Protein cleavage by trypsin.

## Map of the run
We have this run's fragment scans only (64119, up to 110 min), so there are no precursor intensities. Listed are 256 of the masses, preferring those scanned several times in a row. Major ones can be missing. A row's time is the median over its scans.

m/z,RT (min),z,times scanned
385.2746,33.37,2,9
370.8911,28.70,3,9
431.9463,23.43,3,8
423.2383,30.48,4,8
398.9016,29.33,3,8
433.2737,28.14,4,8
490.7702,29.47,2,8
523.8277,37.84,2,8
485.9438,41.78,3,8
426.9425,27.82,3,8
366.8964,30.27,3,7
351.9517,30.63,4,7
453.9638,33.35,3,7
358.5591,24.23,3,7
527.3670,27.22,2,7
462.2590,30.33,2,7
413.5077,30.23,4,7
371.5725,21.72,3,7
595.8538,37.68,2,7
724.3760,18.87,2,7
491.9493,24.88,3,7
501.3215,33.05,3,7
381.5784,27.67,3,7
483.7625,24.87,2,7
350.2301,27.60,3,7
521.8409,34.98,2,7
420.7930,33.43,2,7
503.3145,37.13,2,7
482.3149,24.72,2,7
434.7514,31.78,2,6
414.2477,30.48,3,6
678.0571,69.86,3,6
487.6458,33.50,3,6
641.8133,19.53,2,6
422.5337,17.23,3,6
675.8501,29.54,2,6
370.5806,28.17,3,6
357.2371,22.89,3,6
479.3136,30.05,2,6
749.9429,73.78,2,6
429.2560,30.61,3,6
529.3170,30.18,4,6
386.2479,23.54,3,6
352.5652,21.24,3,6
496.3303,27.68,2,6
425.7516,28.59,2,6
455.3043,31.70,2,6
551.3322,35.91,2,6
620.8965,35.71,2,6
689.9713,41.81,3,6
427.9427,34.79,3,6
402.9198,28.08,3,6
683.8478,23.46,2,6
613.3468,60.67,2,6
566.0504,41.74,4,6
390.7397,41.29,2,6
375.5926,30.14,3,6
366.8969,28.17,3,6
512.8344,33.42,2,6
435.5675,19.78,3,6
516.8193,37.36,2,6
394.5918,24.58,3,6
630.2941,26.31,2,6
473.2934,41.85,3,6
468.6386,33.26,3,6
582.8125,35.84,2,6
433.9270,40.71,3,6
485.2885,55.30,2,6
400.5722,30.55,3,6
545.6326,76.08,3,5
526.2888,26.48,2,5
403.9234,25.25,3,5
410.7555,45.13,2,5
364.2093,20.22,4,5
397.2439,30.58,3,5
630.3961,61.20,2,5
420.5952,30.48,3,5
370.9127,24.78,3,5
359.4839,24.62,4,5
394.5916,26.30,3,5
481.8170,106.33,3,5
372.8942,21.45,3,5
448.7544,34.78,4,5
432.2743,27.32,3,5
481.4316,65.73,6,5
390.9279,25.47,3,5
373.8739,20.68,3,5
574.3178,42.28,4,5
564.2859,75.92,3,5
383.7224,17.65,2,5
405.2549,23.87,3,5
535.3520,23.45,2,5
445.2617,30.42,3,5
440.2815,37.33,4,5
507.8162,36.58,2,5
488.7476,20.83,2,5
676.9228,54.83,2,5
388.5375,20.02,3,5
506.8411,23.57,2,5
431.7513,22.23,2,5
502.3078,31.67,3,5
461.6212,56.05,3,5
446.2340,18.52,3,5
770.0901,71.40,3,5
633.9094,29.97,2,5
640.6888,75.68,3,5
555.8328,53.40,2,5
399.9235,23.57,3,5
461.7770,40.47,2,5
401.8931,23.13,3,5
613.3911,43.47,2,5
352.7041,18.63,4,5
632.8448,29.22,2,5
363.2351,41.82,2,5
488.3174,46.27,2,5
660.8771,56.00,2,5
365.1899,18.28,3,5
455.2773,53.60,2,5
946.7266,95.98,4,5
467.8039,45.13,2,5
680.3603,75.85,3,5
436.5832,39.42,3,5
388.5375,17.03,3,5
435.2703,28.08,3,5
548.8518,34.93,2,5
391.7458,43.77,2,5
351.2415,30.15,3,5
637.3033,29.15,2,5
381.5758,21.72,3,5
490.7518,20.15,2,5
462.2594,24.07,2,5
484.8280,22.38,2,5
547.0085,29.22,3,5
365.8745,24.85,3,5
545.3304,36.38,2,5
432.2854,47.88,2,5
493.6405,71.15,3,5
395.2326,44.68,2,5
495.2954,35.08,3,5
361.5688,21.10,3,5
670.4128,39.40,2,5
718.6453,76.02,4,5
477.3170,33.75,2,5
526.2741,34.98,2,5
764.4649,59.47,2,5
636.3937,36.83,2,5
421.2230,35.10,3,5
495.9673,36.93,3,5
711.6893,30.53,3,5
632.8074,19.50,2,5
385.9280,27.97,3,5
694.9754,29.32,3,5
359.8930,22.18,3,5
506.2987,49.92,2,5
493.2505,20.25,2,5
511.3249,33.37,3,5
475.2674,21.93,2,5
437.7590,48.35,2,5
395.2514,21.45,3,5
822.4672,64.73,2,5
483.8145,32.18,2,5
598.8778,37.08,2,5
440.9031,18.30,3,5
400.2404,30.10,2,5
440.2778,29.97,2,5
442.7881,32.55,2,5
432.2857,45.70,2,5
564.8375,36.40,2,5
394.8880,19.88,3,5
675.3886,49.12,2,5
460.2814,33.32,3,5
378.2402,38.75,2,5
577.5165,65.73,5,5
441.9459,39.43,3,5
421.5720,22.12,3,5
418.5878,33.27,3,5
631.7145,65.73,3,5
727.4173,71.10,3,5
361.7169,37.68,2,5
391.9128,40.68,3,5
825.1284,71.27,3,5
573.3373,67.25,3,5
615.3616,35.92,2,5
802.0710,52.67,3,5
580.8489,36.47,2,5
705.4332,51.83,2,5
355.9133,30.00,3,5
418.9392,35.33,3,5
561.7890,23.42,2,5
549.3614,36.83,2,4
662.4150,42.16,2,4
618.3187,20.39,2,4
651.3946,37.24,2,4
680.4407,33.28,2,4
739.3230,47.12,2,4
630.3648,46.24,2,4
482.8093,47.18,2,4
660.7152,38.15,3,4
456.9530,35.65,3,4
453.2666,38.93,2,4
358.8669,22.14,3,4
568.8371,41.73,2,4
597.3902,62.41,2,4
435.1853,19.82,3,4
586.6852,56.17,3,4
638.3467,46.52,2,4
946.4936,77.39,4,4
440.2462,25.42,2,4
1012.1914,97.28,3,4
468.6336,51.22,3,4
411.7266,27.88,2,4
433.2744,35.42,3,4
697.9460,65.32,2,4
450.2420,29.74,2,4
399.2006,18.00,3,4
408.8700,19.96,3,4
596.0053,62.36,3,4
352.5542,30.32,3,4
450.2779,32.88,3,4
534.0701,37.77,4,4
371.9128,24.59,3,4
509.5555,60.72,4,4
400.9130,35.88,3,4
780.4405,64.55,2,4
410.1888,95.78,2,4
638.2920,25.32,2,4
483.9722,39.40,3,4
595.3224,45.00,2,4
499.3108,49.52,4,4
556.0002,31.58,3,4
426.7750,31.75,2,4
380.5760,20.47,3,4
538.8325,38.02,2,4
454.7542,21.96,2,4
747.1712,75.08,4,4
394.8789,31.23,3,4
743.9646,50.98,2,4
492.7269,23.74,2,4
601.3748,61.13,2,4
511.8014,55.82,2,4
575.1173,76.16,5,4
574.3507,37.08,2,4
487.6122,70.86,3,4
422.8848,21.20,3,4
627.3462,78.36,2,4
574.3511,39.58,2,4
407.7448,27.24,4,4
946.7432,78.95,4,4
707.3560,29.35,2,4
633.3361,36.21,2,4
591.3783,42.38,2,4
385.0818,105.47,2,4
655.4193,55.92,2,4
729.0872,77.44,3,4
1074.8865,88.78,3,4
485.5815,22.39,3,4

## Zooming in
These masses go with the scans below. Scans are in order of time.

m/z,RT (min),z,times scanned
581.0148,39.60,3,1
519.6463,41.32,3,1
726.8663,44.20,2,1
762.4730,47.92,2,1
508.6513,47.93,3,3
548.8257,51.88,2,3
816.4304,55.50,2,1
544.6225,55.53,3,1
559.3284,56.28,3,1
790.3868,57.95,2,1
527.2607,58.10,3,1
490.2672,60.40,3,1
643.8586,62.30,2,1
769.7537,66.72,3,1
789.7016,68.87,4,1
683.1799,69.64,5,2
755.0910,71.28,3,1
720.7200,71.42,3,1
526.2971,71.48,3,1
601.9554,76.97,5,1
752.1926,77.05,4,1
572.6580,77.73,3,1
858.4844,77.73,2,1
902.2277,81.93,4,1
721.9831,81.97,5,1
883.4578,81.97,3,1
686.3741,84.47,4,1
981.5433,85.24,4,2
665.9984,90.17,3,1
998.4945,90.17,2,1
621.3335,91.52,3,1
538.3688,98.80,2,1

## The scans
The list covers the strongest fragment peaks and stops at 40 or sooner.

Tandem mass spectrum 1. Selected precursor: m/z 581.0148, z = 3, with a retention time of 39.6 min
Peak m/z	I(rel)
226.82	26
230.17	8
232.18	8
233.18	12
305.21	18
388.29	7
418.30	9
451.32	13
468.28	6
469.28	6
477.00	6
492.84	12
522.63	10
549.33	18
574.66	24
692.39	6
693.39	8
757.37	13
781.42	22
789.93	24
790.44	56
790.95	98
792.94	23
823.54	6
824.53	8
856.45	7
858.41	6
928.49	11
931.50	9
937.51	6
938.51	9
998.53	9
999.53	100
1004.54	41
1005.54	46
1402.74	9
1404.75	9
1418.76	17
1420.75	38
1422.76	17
Match: (+304.21)-SSYDTK(+304.21)K(+304.21) (0.45)
Identified fragments: 305.21: tag ion, 451.32: y1, 757.37: b4, 492.84: y3^2, 858.41: b5

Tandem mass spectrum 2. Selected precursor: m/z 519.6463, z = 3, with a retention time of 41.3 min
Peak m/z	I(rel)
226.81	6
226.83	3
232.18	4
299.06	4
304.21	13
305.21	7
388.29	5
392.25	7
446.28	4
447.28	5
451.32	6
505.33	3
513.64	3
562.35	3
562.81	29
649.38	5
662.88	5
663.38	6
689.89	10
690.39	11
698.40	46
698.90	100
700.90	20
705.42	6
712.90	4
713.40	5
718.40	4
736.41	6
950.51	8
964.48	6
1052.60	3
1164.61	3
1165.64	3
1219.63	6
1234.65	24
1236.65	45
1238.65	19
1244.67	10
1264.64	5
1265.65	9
Match: (+304.21)-SLGSSVDRK(+304.21) (0.90)
Identified fragments: 304.21: y2^2, 950.51: b7, 305.21: tag ion, 392.25: b1, 705.42: y3-NH3, 736.41: b5, 451.32: y1, 649.38: b4, 718.40: b5-H2O, 505.33: b2, 562.35: b3, 513.64: parent-H2O^3, 1052.60: y7

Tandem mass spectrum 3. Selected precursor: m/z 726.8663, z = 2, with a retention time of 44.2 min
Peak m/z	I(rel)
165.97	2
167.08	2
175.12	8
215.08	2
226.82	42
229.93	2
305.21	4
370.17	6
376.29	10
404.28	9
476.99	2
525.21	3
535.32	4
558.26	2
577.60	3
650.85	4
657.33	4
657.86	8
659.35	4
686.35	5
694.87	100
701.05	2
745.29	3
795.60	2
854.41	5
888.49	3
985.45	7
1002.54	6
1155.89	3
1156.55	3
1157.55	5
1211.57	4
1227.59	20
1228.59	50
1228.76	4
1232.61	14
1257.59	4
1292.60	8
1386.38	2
Match: (+304.21)-VMM(+15.99)NVGNPDR (0.85)
Identified fragments: 694.87: parent-CH4SO^2, 376.29: a1, 404.28: b1, 175.12: y1, 985.45: y9-CH4SO, 370.17: y3-NH3, 1002.54: b7-CH4SO, 854.41: y8-CH4SO, 657.33: y6, 305.21: tag ion, 535.32: b2, 888.49: b6-CH4SO, 558.26: y5

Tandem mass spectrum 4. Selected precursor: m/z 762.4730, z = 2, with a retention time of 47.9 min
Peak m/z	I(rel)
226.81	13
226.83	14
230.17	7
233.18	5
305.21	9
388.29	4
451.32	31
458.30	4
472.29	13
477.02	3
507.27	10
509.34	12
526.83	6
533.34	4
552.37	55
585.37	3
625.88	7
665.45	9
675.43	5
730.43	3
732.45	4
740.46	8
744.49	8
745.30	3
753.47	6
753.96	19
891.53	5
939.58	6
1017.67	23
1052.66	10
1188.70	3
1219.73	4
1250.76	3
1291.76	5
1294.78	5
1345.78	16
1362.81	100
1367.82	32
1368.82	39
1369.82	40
Match: (+304.21)-SDK(+304.21)IPTVR (0.95)
Identified fragments: 1017.67: y6, 753.96: parent-NH3^2, 472.29: y4, 509.34: y6^2, 507.27: b2, 1052.66: b4, 305.21: tag ion, 744.49: K(+304.21)IPT internal, 625.88: b6^2, 939.58: b3, 526.83: b4^2, 753.47: parent-H2O^2, 585.37: y5, 1250.76: b6

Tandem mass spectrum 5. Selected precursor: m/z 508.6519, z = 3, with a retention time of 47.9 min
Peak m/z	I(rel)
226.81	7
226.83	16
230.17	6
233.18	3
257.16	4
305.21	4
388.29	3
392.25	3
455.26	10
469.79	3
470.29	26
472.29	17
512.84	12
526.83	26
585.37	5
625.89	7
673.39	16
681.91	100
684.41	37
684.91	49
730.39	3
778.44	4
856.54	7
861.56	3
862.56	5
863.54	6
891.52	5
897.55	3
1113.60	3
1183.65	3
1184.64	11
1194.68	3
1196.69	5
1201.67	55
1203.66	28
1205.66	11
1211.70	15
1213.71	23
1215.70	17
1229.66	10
The same neutral mass as scan 4, in a different charge state and at about the same time. The peaks in common include that scan's b4^2, b6^2, y4 and y5.
Match: (+304.21)-SDK(+304.21)IPTVR (0.99)
Identified fragments: 470.29: b3^2, 526.83: b4^2, 472.29: y4, 455.26: y4-NH3, 625.89: b6^2, 585.37: y5, 257.16: y2-NH3, 305.21: tag ion, 392.25: b1

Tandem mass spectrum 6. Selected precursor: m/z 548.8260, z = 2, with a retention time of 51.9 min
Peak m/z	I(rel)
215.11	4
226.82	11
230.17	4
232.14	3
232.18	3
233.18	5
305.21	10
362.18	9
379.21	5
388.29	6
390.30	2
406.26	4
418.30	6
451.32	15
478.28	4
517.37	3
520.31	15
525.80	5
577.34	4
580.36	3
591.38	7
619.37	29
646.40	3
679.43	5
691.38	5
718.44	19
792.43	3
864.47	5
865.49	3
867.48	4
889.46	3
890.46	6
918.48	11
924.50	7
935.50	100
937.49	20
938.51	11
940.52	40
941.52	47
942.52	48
Match: (+304.21)-TNVVFGR (0.99)
Identified fragments: 619.37: b3, 718.44: b4, 520.31: b2, 305.21: tag ion, 362.18: y3-NH3, 591.38: a3, 691.38: y6, 379.21: y3, 215.11: y2-NH3, 478.28: y4, 406.26: b1, 577.34: y5, 232.14: y2

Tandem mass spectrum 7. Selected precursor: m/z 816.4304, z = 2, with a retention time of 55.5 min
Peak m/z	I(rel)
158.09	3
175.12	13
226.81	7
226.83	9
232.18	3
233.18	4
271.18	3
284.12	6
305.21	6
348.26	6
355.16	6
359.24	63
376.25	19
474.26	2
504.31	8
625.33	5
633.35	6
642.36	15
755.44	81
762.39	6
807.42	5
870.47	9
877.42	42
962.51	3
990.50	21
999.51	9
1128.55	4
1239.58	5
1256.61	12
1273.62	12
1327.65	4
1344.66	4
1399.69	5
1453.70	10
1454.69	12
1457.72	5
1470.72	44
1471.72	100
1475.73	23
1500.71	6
Match: (+304.21)-AQEEDLPADALR (0.99)
Identified fragments: 755.44: y7, 359.24: y3, 877.42: b5, 990.50: b6, 376.25: b1, 642.36: y6, 175.12: y1, 1273.62: b9, 1256.61: y11, 999.51: y9, 870.47: y8, 504.31: b2, 284.12: PAD internal, 305.21: tag ion, 633.35: b3, 762.39: b4, 348.26: a1, 355.16: PADA internal, 807.42: parent-H2O^2, 625.33: y6-NH3, 1239.58: y11-NH3, 1128.55: y10, 1344.66: b10, 962.51: a6, 271.18: y2-NH3, 158.09: y1-NH3, 474.26: y4

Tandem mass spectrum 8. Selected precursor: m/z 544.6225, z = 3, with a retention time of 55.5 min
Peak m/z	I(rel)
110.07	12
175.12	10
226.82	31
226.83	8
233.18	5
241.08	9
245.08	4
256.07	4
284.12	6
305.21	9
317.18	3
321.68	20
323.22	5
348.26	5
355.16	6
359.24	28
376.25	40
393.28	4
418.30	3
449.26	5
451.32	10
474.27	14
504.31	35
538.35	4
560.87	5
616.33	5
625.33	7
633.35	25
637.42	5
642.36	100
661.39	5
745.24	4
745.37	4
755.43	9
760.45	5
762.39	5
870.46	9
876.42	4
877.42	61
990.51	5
Same neutral mass as scan 7, at another charge and at about the same time. Shared peaks include that scan's b5, b6, y1, y3, y4, y6, y7 and y8.
Match: (+304.21)-AQEEDLPADALR (0.99)
Identified fragments: 642.36: y6, 877.42: b5, 376.25: b1, 504.31: b2, 359.24: y3, 633.35: b3, 321.68: y6^2, 474.27: y4, 175.12: y1, 870.46: y8, 755.43: y7, 305.21: tag ion, 625.33: y6-NH3, 355.16: PADA internal, 284.12: PAD internal, 762.39: b4, 990.51: b6, 616.33: b3-NH3, 348.26: a1, 745.37: b4-NH3, 245.08: ED internal

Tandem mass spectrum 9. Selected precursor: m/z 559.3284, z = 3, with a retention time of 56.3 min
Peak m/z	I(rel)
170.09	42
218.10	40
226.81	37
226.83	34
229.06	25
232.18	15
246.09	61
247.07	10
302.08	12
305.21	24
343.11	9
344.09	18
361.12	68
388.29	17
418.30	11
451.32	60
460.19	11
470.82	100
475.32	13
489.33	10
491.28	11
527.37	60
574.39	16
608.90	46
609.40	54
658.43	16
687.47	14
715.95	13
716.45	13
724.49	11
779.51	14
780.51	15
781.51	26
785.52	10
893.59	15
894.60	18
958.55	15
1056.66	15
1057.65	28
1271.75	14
Match: NMDVYLGK(+304.21)K(+304.21) (0.99)
Identified fragments: 470.82: y3^2, 361.12: b3, 246.09: b2, 451.32: y1, 527.37: y4^2, 609.40: y5^2 isotope, 608.90: y5^2, 218.10: a2, 229.06: b2-NH3, 305.21: tag ion, 344.09: b3-NH3, 658.43: y6^2, 716.45: y7^2 isotope, 715.95: y7^2, 460.19: b4, 247.07: MD internal, 343.11: b3-H2O

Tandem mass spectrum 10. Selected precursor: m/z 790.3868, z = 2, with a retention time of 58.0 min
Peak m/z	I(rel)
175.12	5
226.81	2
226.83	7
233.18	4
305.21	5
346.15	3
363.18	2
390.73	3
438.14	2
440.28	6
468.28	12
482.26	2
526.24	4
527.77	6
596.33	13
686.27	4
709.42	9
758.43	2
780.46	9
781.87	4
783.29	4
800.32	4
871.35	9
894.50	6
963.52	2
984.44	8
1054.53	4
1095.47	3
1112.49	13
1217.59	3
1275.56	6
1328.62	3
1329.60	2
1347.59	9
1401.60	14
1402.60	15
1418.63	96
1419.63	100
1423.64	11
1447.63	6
Match: (+304.21)-YQLANC(+57.02)YMGR (0.99)
Identified fragments: 596.33: b2, 1112.49: y9, 468.28: b1, 780.46: b4, 709.42: b3, 871.35: y7, 984.44: y8, 440.28: a1, 894.50: b5, 305.21: tag ion, 175.12: y1, 1054.53: b6, 526.24: y4, 781.87: parent-NH3^2, 783.29: y6-NH3, 800.32: y6, 686.27: y5, 1095.47: y9-NH3, 346.15: y3-NH3, 1217.59: b7, 438.14: NC(+57.02)Y internal, 363.18: y3

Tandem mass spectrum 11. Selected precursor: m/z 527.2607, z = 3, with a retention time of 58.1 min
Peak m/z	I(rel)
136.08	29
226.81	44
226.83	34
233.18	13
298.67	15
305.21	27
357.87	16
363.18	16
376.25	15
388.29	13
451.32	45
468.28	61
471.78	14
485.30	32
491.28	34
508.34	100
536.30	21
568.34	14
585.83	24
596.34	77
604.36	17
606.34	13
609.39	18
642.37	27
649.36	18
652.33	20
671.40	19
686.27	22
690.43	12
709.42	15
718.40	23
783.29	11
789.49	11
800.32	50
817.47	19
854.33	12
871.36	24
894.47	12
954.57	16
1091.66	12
Same neutral mass as scan 10, in a different charge state and at about the same time. Shared peaks include that scan's b1, b2, b3, y3, y5, y6 and y7.
Match: (+304.21)-YQLANC(+57.02)YMGR (0.99)
Identified fragments: 596.34: b2, 468.28: b1, 800.32: y6, 136.08: Y immonium, 305.21: tag ion, 871.36: y7, 686.27: y5, 363.18: y3, 709.42: b3, 568.34: a2, 854.33: y7-NH3, 783.29: y6-NH3

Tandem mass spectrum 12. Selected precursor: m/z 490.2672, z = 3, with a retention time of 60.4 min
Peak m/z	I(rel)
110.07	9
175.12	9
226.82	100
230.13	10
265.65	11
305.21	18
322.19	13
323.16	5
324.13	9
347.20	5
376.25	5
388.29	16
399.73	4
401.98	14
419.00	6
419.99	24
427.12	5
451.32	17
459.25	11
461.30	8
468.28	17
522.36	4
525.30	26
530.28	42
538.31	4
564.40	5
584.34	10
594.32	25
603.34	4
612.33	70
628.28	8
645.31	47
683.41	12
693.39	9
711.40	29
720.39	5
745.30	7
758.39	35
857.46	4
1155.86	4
Match: (+304.21)-YGSVLDAHFR (0.99)
Identified fragments: 612.33: b3, 645.31: y5, 530.28: y4, 758.39: y6, 711.40: b4, 525.30: b2, 594.32: b3-H2O, 305.21: tag ion, 468.28: b1, 322.19: y2, 683.41: a4, 459.25: y3, 265.65: y4^2, 230.13: y3^2, 584.34: a3, 175.12: y1, 693.39: b4-H2O, 110.07: H immonium, 324.13: DAH internal, 628.28: y5-NH3, 323.16: y5^2, 857.46: y7

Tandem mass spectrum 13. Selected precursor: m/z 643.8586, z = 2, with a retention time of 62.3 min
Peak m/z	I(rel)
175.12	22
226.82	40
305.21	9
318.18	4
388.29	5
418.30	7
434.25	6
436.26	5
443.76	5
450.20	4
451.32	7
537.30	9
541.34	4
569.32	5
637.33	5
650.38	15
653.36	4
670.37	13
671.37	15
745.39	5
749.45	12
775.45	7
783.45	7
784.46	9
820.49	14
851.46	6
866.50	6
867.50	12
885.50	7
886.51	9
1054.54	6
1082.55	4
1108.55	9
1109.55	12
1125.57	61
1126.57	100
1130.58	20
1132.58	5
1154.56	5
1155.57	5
Match: (+304.21)-MTLVAYER (0.99)
Identified fragments: 175.12: y1, 650.38: b3, 820.49: b5, 749.45: b4, 305.21: tag ion, 537.30: b2, 851.46: y7, 436.26: b1, 637.33: y5, 450.20: y3-NH3

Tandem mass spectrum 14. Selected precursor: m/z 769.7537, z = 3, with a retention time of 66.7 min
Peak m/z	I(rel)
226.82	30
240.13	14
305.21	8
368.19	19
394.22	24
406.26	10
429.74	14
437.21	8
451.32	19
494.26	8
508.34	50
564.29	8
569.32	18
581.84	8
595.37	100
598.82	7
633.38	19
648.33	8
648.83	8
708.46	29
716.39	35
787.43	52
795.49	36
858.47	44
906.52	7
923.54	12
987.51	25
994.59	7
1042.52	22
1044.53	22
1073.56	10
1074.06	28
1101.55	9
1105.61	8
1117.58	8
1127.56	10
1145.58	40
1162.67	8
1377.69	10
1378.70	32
Match: (+304.21)-TYFAAEGTPAAQSLSGK(+304.21) (0.99)
Identified fragments: 595.37: y3, 787.43: b4, 508.34: y2, 858.47: b5, 1145.58: b8, 795.49: y5, 716.39: b3, 708.46: y4, 987.51: b6, 1044.53: b7, 368.19: PAAQ internal, 451.32: y1, 569.32: b2, 240.13: PAA internal, 923.54: y6, 1127.56: b8-H2O, 406.26: b1, 1117.58: a8, 1162.67: y9, 305.21: tag ion, 581.84: y9^2, 906.52: y6-NH3, 994.59: y7

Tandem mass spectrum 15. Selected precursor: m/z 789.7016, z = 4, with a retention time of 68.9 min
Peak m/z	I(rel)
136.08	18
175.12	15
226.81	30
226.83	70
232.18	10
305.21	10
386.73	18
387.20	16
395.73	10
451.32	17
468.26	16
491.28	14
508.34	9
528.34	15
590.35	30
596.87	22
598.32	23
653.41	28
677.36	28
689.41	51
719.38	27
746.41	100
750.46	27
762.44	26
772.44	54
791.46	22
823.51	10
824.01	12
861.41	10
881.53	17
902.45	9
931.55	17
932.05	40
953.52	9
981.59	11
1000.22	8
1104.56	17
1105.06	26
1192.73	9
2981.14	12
Match: (+304.21)-ADVVTYNQVTDVQILHDK(+304.21)GK(+304.21) (0.99)
Identified fragments: 689.41: b4, 590.35: b3, 653.41: y6^2, 596.87: y5^2, 136.08: Y immonium, 931.55: y11^2, 451.32: y1, 528.34: y4^2, 491.28: b2, 824.01: y9^2 isotope, 823.51: y9^2, 305.21: tag ion, 1192.73: y5, 508.34: y2, 953.52: b6

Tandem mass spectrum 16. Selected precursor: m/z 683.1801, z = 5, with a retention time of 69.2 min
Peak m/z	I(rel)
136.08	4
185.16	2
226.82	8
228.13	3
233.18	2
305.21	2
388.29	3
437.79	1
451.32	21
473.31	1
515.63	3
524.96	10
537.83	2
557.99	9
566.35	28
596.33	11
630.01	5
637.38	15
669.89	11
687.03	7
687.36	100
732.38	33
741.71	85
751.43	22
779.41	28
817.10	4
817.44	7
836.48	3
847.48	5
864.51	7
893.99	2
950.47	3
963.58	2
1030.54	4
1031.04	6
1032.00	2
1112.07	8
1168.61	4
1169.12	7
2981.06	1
Match: (+304.21)-HK(+304.21)AEYTPHVDTGDYIIVLNADK(+304.21) (0.99)
Identified fragments: 687.36: b13^3, 741.71: b14^3, 566.35: y2, 779.41: b15^3, 751.43: y4, 451.32: y1, 637.38: y3, 596.33: b10^3, 669.89: b6^2, 524.96: b8^3, 557.99: b9^3, 1112.07: b14^2, 817.44: b16^3 isotope, 864.51: y5, 1169.12: b15^2 isotope, 1031.04: b13^2 isotope, 630.01: b11^3, 847.48: y5-NH3, 1030.54: b13^2, 817.10: b16^3, 1168.61: b15^2, 136.08: Y immonium, 836.48: b9^2, 228.13: LN internal, 537.83: b4^2, 305.21: tag ion, 893.99: b10^2, 963.58: y6, 473.31: b3^2, 437.79: b2^2

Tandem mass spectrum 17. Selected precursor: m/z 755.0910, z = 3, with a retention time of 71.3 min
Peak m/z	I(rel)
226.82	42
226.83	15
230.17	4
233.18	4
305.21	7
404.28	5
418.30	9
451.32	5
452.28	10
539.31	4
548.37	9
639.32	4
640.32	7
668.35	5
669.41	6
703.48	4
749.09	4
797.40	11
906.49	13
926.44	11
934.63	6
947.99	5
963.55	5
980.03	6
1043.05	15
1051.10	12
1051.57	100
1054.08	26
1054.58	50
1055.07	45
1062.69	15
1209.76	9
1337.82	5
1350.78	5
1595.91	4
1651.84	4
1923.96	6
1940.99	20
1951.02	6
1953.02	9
Match: (+304.21)-FSEEEQFGATIIK(+304.21)R (0.99)
Identified fragments: 1062.69: y7, 906.49: y13^2, 926.44: b5, 797.40: b4, 452.28: b1, 1209.76: y8, 305.21: tag ion, 669.41: y9^2, 934.63: y5, 1337.82: y9, 668.35: b3, 539.31: b2, 749.09: parent-H2O^3, 1595.91: y11, 703.48: y3-NH3

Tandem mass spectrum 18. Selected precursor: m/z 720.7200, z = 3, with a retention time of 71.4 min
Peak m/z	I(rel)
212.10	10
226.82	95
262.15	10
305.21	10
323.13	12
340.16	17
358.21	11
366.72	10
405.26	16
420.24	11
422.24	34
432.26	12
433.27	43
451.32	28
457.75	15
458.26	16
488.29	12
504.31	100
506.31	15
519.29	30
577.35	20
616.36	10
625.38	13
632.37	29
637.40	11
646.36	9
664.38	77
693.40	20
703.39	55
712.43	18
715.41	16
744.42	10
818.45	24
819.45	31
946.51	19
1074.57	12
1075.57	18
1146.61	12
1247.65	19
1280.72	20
Match: (+304.21)-QAPNQATAQQWISGLSR (0.99)
Identified fragments: 504.31: b2, 433.27: b1, 519.29: y5, 632.37: y6, 818.45: y7, 946.51: y8, 340.16: PNQ internal, 715.41: b4, 432.26: y4, 1074.57: y9, 358.21: y3-NH3, 305.21: tag ion, 262.15: y2

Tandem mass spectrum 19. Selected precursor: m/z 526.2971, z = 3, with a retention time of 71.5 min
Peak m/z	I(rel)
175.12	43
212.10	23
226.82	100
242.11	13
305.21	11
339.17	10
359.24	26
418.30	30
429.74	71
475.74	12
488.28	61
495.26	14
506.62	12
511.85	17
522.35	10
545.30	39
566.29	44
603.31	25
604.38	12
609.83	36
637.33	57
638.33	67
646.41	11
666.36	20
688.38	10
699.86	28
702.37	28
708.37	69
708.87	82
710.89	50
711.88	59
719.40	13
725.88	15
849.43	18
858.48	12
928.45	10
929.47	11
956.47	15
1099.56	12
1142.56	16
Match: (+304.21)-LWDRVDELAR (0.99)
Identified fragments: 429.74: y7^2, 488.28: y4, 175.12: y1, 545.30: b6^2, 609.83: b7^2, 418.30: b1, 702.37: y6, 359.24: y3, 603.31: y5, 666.36: b8^2, 1142.56: y9-NH3, 956.47: y8-NH3, 719.40: b3, 858.48: y7, 604.38: b2, 305.21: tag ion

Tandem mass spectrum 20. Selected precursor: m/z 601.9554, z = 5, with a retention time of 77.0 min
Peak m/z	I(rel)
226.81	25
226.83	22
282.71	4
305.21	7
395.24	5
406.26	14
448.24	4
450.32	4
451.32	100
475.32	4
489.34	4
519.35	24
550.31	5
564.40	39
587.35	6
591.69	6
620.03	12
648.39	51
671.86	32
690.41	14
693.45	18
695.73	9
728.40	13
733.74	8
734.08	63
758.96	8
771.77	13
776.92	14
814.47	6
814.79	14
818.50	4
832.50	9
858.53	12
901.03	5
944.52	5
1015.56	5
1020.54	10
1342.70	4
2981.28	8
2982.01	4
Match: (+304.21)-TIEPLPEK(+304.21)FHGVQDIEIK(+304.21) (0.99)
Identified fragments: 451.32: y1, 734.08: b14^3, 648.39: b3, 564.40: y2, 519.35: b2, 693.45: y3, 406.26: b1, 814.79: b16^3, 771.77: b15^3, 858.53: b5, 620.03: b11^3, 832.50: b9^2, 695.73: b13^3, 758.96: b8^2, 305.21: tag ion, 901.03: b10^2, 282.71: y2^2

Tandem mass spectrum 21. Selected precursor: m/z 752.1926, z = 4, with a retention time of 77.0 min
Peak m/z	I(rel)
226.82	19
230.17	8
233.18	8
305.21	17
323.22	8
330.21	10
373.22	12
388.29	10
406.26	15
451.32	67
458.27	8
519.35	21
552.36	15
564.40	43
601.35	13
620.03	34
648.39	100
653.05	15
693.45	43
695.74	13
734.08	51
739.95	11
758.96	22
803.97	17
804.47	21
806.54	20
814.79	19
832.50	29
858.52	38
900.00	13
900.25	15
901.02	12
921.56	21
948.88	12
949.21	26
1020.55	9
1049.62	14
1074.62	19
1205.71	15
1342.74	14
Same neutral mass as scan 20, at another charge and at about the same time. The peaks in common include scan 20's b10^2, b11^3, b13^3, b14^3, b16^3, y1, y2 and y3.
Match: (+304.21)-TIEPLPEK(+304.21)FHGVQDIEIK(+304.21) (0.99)
Identified fragments: 648.39: b3, 451.32: y1, 734.08: b14^3, 564.40: y2, 693.45: y3, 858.52: b5, 620.03: b11^3, 832.50: b9^2, 758.96: b8^2, 921.56: y5, 519.35: b2, 814.79: b16^3, 1074.62: y13^2, 305.21: tag ion, 1205.71: y8, 653.05: b12^3, 406.26: b1, 1049.62: y6, 695.74: b13^3, 901.02: b10^2

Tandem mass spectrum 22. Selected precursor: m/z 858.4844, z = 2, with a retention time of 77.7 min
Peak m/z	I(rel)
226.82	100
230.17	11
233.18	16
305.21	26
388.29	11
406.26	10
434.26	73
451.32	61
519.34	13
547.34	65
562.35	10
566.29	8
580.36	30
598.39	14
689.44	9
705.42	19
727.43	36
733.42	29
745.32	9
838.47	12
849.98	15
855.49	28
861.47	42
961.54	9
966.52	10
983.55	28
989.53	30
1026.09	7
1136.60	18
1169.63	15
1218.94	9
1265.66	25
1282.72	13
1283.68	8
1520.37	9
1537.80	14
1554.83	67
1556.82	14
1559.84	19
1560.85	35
Match: (+304.21)-ELWQQFEK(+304.21) (0.99)
Identified fragments: 434.26: b1, 547.34: b2, 451.32: y1, 861.47: b4, 727.43: y3, 580.36: y2, 989.53: b5, 733.42: b3, 855.49: y4, 983.55: y5, 305.21: tag ion, 1265.66: b7, 705.42: a3, 1136.60: b6, 849.98: parent-NH3^2, 1169.63: y6, 519.34: a2, 1282.72: y7, 838.47: y4-NH3, 406.26: a1, 966.52: y5-NH3, 562.35: y2-H2O, 961.54: a5

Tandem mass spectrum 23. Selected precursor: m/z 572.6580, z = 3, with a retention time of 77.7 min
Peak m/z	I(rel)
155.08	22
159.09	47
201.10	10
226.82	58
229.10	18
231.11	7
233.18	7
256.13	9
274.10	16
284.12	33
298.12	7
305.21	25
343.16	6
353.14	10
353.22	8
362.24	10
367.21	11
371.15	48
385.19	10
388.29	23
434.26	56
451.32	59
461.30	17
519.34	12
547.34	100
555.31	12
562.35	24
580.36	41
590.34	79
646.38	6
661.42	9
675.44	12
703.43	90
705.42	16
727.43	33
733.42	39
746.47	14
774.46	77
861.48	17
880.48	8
The same neutral mass as scan 22, in a different charge state and at about the same time. Shared peaks include that scan's b1, b2, b3, b4, y1, y2 and y3.
Match: (+304.21)-ELWQQFEK(+304.21) (0.99)
Identified fragments: 547.34: b2, 451.32: y1, 434.26: b1, 159.09: W immonium, 580.36: y2, 733.42: b3, 727.43: y3, 305.21: tag ion, 562.35: y2-H2O, 861.48: b4, 705.42: a3, 519.34: a2

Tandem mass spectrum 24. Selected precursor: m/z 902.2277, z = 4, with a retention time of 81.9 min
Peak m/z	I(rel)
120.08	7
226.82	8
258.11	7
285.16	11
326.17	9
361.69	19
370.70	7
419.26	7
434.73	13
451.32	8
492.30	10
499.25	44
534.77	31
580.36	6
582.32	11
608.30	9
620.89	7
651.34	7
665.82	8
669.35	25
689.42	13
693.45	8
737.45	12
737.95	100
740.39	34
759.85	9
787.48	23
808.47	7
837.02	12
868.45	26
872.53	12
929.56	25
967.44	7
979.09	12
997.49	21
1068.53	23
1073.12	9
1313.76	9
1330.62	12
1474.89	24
Match: (+304.21)-NYSAQEAFDMGMVNAVVPHK(+304.21)DLEK(+304.21) (0.99)
Identified fragments: 737.95: y7^2, 740.39: b4, 868.45: b5, 929.56: y11^2, 669.35: b3, 1474.89: y7, 1068.53: b7, 787.48: y8^2, 997.49: b6, 689.42: y6^2, 837.02: y9^2, 872.53: y10^2, 1330.62: b9, 979.09: y12^2, 582.32: b2, 285.16: VNA internal, 492.30: y7^3, 1073.12: y14^2, 451.32: y1, 693.45: y3, 258.11: QE internal, 419.26: b1, 808.47: y4, 120.08: F immonium, 620.89: y5^2, 651.34: b3-H2O, 580.36: y2

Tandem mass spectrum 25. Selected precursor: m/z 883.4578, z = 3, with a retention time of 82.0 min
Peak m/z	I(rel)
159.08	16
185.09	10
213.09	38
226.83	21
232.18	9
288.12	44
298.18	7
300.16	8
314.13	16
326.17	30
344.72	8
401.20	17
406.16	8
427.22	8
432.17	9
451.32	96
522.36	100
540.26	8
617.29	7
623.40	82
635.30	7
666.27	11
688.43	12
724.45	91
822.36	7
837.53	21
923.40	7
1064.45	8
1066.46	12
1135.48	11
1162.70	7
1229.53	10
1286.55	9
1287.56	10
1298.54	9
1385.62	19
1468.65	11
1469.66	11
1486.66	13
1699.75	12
Match: TGELYAYMHYGVTPDLLTTAK(+304.21) (0.99)
Identified fragments: 522.36: y2, 451.32: y1, 724.45: y4, 623.40: y3, 288.12: b3, 213.09: PD internal, 326.17: PDL internal, 837.53: y5, 1385.62: b12, 401.20: b4, 314.13: TPD internal, 159.08: b2, 1486.66: b13, 1066.46: b9, 1469.66: b13-H2O isotope, 1468.65: b13-H2O, 185.09: PD-CO internal, 1287.56: b11 isotope, 1229.53: b10, 432.17: YMH internal, 1286.55: b11, 427.22: TPDL internal, 300.16: GEL internal, 1162.70: y8, 298.18: VTP internal, 635.30: b6, 617.29: b6-H2O

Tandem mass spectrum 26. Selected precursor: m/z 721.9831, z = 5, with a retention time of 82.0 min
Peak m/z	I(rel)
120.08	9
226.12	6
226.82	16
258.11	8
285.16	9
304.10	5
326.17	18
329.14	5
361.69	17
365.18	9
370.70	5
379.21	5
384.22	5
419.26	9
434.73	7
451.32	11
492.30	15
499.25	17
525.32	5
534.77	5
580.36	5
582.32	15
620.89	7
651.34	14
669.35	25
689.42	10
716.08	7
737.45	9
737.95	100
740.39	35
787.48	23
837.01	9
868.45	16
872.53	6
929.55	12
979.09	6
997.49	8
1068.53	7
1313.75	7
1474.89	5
The same neutral mass as scan 24, at another charge and at about the same time. Recurring here: that scan's y7, y7^2, y7^3, y8^2, y9^2, y10^2, y11^2 and y12^2.
Match: (+304.21)-NYSAQEAFDMGMVNAVVPHK(+304.21)DLEK(+304.21) (0.99)
Identified fragments: 737.95: y7^2, 740.39: b4, 669.35: b3, 787.48: y8^2, 868.45: b5, 492.30: y7^3, 582.32: b2, 651.34: b3-H2O, 929.55: y11^2, 451.32: y1, 689.42: y6^2, 419.26: b1, 120.08: F immonium, 837.01: y9^2, 285.16: VNA internal, 258.11: QE internal, 997.49: b6, 1068.53: b7, 620.89: y5^2, 979.09: y12^2, 872.53: y10^2, 1474.89: y7, 384.22: VNAV internal, 304.10: DMG internal, 525.32: y8^3, 329.14: AQE internal, 580.36: y2

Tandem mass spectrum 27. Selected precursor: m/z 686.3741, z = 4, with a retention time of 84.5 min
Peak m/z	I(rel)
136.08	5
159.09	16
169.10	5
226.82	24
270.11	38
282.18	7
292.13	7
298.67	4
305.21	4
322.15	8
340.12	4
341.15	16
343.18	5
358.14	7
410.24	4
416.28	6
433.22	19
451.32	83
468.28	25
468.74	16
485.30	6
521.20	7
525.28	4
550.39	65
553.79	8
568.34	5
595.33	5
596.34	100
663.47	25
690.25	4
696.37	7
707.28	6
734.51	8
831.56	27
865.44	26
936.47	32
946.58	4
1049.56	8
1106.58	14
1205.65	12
Match: (+304.21)-YQPGDALGVWYQNDPALVK(+304.21) (0.99)
Identified fragments: 596.34: b2, 451.32: y1, 550.39: y2, 270.11: PGD internal, 936.47: b6, 831.56: y5, 865.44: b5, 468.28: b1, 663.47: y3, 159.09: W immonium, 341.15: PGDA internal, 1106.58: b8, 1205.65: b9, 734.51: y4, 1049.56: b7, 292.13: YQ internal, 358.14: QND internal, 521.20: YQND internal, 282.18: PAL internal, 416.28: y5^2, 136.08: Y immonium, 343.18: GVW internal, 568.34: a2, 169.10: PA internal, 946.58: y6, 305.21: tag ion

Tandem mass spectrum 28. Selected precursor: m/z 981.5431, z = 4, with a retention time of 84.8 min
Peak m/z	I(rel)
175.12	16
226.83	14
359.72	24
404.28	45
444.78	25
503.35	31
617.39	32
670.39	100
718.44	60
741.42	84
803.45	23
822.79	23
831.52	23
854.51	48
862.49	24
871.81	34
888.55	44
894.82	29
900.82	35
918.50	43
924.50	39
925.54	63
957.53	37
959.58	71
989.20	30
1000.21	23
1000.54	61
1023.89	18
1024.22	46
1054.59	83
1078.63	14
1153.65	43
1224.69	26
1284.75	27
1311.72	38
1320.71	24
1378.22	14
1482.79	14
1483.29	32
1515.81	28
Match: (+304.21)-VVNTLGAPIDGK(+304.21)GPLDHDGFSAVEAIAPGVIER (0.50) / (+304.21)-VVNTLGAPIDGK(+304.21)GPVEHDGFSAVEAIAPGVIER (0.45)
Another sequence also explains some of the peaks.
Identified fragments, taking the likeliest candidate: 670.39: y6, 741.42: y7, 1054.59: y10, 959.58: b7, 925.54: y9, 1000.54: b24^3 isotope, 718.44: b4, 854.51: y8, 1024.22: b25^3 isotope, 404.28: b1, 888.55: b6, 1153.65: y11, 1311.72: y13, 1483.29: y26^2 isotope, 617.39: b3, 503.35: b2, 1515.81: y15, 1284.75: b10, 1224.69: y12, 831.52: b5, 803.45: b18^3, 1000.21: b24^3, 1023.89: b25^3, 175.12: y1, 1078.63: b16^2, 1482.79: y26^2

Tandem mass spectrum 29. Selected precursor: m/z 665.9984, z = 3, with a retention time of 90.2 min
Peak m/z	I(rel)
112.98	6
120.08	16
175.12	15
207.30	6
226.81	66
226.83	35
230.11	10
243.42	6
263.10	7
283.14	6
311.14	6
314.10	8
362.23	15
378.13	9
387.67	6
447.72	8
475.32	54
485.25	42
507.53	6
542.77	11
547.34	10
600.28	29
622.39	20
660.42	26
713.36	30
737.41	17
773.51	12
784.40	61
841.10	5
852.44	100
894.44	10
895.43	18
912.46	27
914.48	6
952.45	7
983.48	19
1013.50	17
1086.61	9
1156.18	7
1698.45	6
Match: (+304.21)-GIFDDMTQAIDFYR (0.99)
Identified fragments: 852.44: b5, 784.40: y6, 475.32: b2, 485.25: y3, 713.36: y5, 600.28: y4, 912.46: y7, 622.39: b3, 983.48: b6, 895.43: y7-NH3, 737.41: b4, 1013.50: y8, 120.08: F immonium, 362.23: b1, 175.12: y1, 894.44: y7-H2O, 230.11: TQ internal, 378.13: FDD internal, 447.72: y7-H2O^2, 263.10: FD internal, 311.14: FY internal, 283.14: FY-CO internal

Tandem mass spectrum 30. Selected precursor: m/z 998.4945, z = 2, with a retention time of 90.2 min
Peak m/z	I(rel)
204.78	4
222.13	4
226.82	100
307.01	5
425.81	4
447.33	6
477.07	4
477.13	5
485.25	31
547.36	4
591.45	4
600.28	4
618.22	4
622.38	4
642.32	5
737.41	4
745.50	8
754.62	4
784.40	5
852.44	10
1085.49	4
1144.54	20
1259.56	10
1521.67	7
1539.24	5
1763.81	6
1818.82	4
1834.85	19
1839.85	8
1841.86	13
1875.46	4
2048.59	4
Same neutral mass as scan 29, in a different charge state and at about the same time. The peaks in common include that scan's b3, b4, b5, y3, y4 and y6.
Match: (+304.21)-GIFDDMTQAIDFYR (0.99)
Identified fragments: 485.25: y3, 1144.54: y9, 852.44: b5, 1259.56: y10, 1521.67: y12, 447.33: a2, 784.40: y6, 622.38: b3, 600.28: y4, 737.41: b4

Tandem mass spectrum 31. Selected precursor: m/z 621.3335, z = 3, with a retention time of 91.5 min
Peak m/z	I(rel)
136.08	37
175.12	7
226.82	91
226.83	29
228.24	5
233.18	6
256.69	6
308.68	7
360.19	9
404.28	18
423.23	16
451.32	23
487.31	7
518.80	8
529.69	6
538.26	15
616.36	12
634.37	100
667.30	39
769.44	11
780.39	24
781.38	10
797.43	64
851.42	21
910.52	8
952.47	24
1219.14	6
Match: (+304.21)-VTEYLTAIEDFTR (0.99)
Identified fragments: 634.37: b3, 797.43: b4, 667.30: y5, 136.08: Y immonium, 952.47: y8, 780.39: y6, 851.42: y7, 404.28: b1, 423.23: y3, 538.26: y4, 616.36: b3-H2O, 769.44: a4, 910.52: b5, 175.12: y1, 487.31: b2-H2O

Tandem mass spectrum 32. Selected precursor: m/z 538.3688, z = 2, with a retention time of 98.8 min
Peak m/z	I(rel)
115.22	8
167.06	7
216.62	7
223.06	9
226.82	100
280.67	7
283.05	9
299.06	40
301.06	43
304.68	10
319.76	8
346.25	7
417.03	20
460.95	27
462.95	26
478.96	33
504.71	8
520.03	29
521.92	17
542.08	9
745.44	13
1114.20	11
Match: not identified

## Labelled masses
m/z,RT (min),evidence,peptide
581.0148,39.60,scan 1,(+304.21)-SSYDTK(+304.21)K(+304.21) (only a guess)
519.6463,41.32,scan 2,(+304.21)-SLGSSVDRK(+304.21)
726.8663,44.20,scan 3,(+304.21)-VMM(+15.99)NVGNPDR
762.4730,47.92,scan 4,(+304.21)-SDK(+304.21)IPTVR
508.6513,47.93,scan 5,(+304.21)-SDK(+304.21)IPTVR
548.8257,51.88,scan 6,(+304.21)-TNVVFGR
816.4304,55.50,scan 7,(+304.21)-AQEEDLPADALR
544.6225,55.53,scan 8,(+304.21)-AQEEDLPADALR
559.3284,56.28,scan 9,NMDVYLGK(+304.21)K(+304.21)
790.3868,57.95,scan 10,(+304.21)-YQLANC(+57.02)YMGR
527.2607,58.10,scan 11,(+304.21)-YQLANC(+57.02)YMGR
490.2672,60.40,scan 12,(+304.21)-YGSVLDAHFR
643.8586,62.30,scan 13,(+304.21)-MTLVAYER
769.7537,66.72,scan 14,(+304.21)-TYFAAEGTPAAQSLSGK(+304.21)
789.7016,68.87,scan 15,(+304.21)-ADVVTYNQVTDVQILHDK(+304.21)GK(+304.21)
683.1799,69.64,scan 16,(+304.21)-HK(+304.21)AEYTPHVDTGDYIIVLNADK(+304.21)
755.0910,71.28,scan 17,(+304.21)-FSEEEQFGATIIK(+304.21)R
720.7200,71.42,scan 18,(+304.21)-QAPNQATAQQWISGLSR
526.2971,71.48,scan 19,(+304.21)-LWDRVDELAR
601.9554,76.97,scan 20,(+304.21)-TIEPLPEK(+304.21)FHGVQDIEIK(+304.21)
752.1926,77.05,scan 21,(+304.21)-TIEPLPEK(+304.21)FHGVQDIEIK(+304.21)
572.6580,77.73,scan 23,(+304.21)-ELWQQFEK(+304.21)
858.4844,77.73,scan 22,(+304.21)-ELWQQFEK(+304.21)
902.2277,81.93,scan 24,(+304.21)-NYSAQEAFDMGMVNAVVPHK(+304.21)DLEK(+304.21)
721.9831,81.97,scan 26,(+304.21)-NYSAQEAFDMGMVNAVVPHK(+304.21)DLEK(+304.21)
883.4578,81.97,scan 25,TGELYAYMHYGVTPDLLTTAK(+304.21)
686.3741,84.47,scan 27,(+304.21)-YQPGDALGVWYQNDPALVK(+304.21)
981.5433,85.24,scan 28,(+304.21)-VVNTLGAPIDGK(+304.21)GPLDHDGFSAVEAIAPGVIER (uncertain)
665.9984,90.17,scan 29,(+304.21)-GIFDDMTQAIDFYR
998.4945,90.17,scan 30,(+304.21)-GIFDDMTQAIDFYR
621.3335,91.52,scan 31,(+304.21)-VTEYLTAIEDFTR
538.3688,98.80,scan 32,not assigned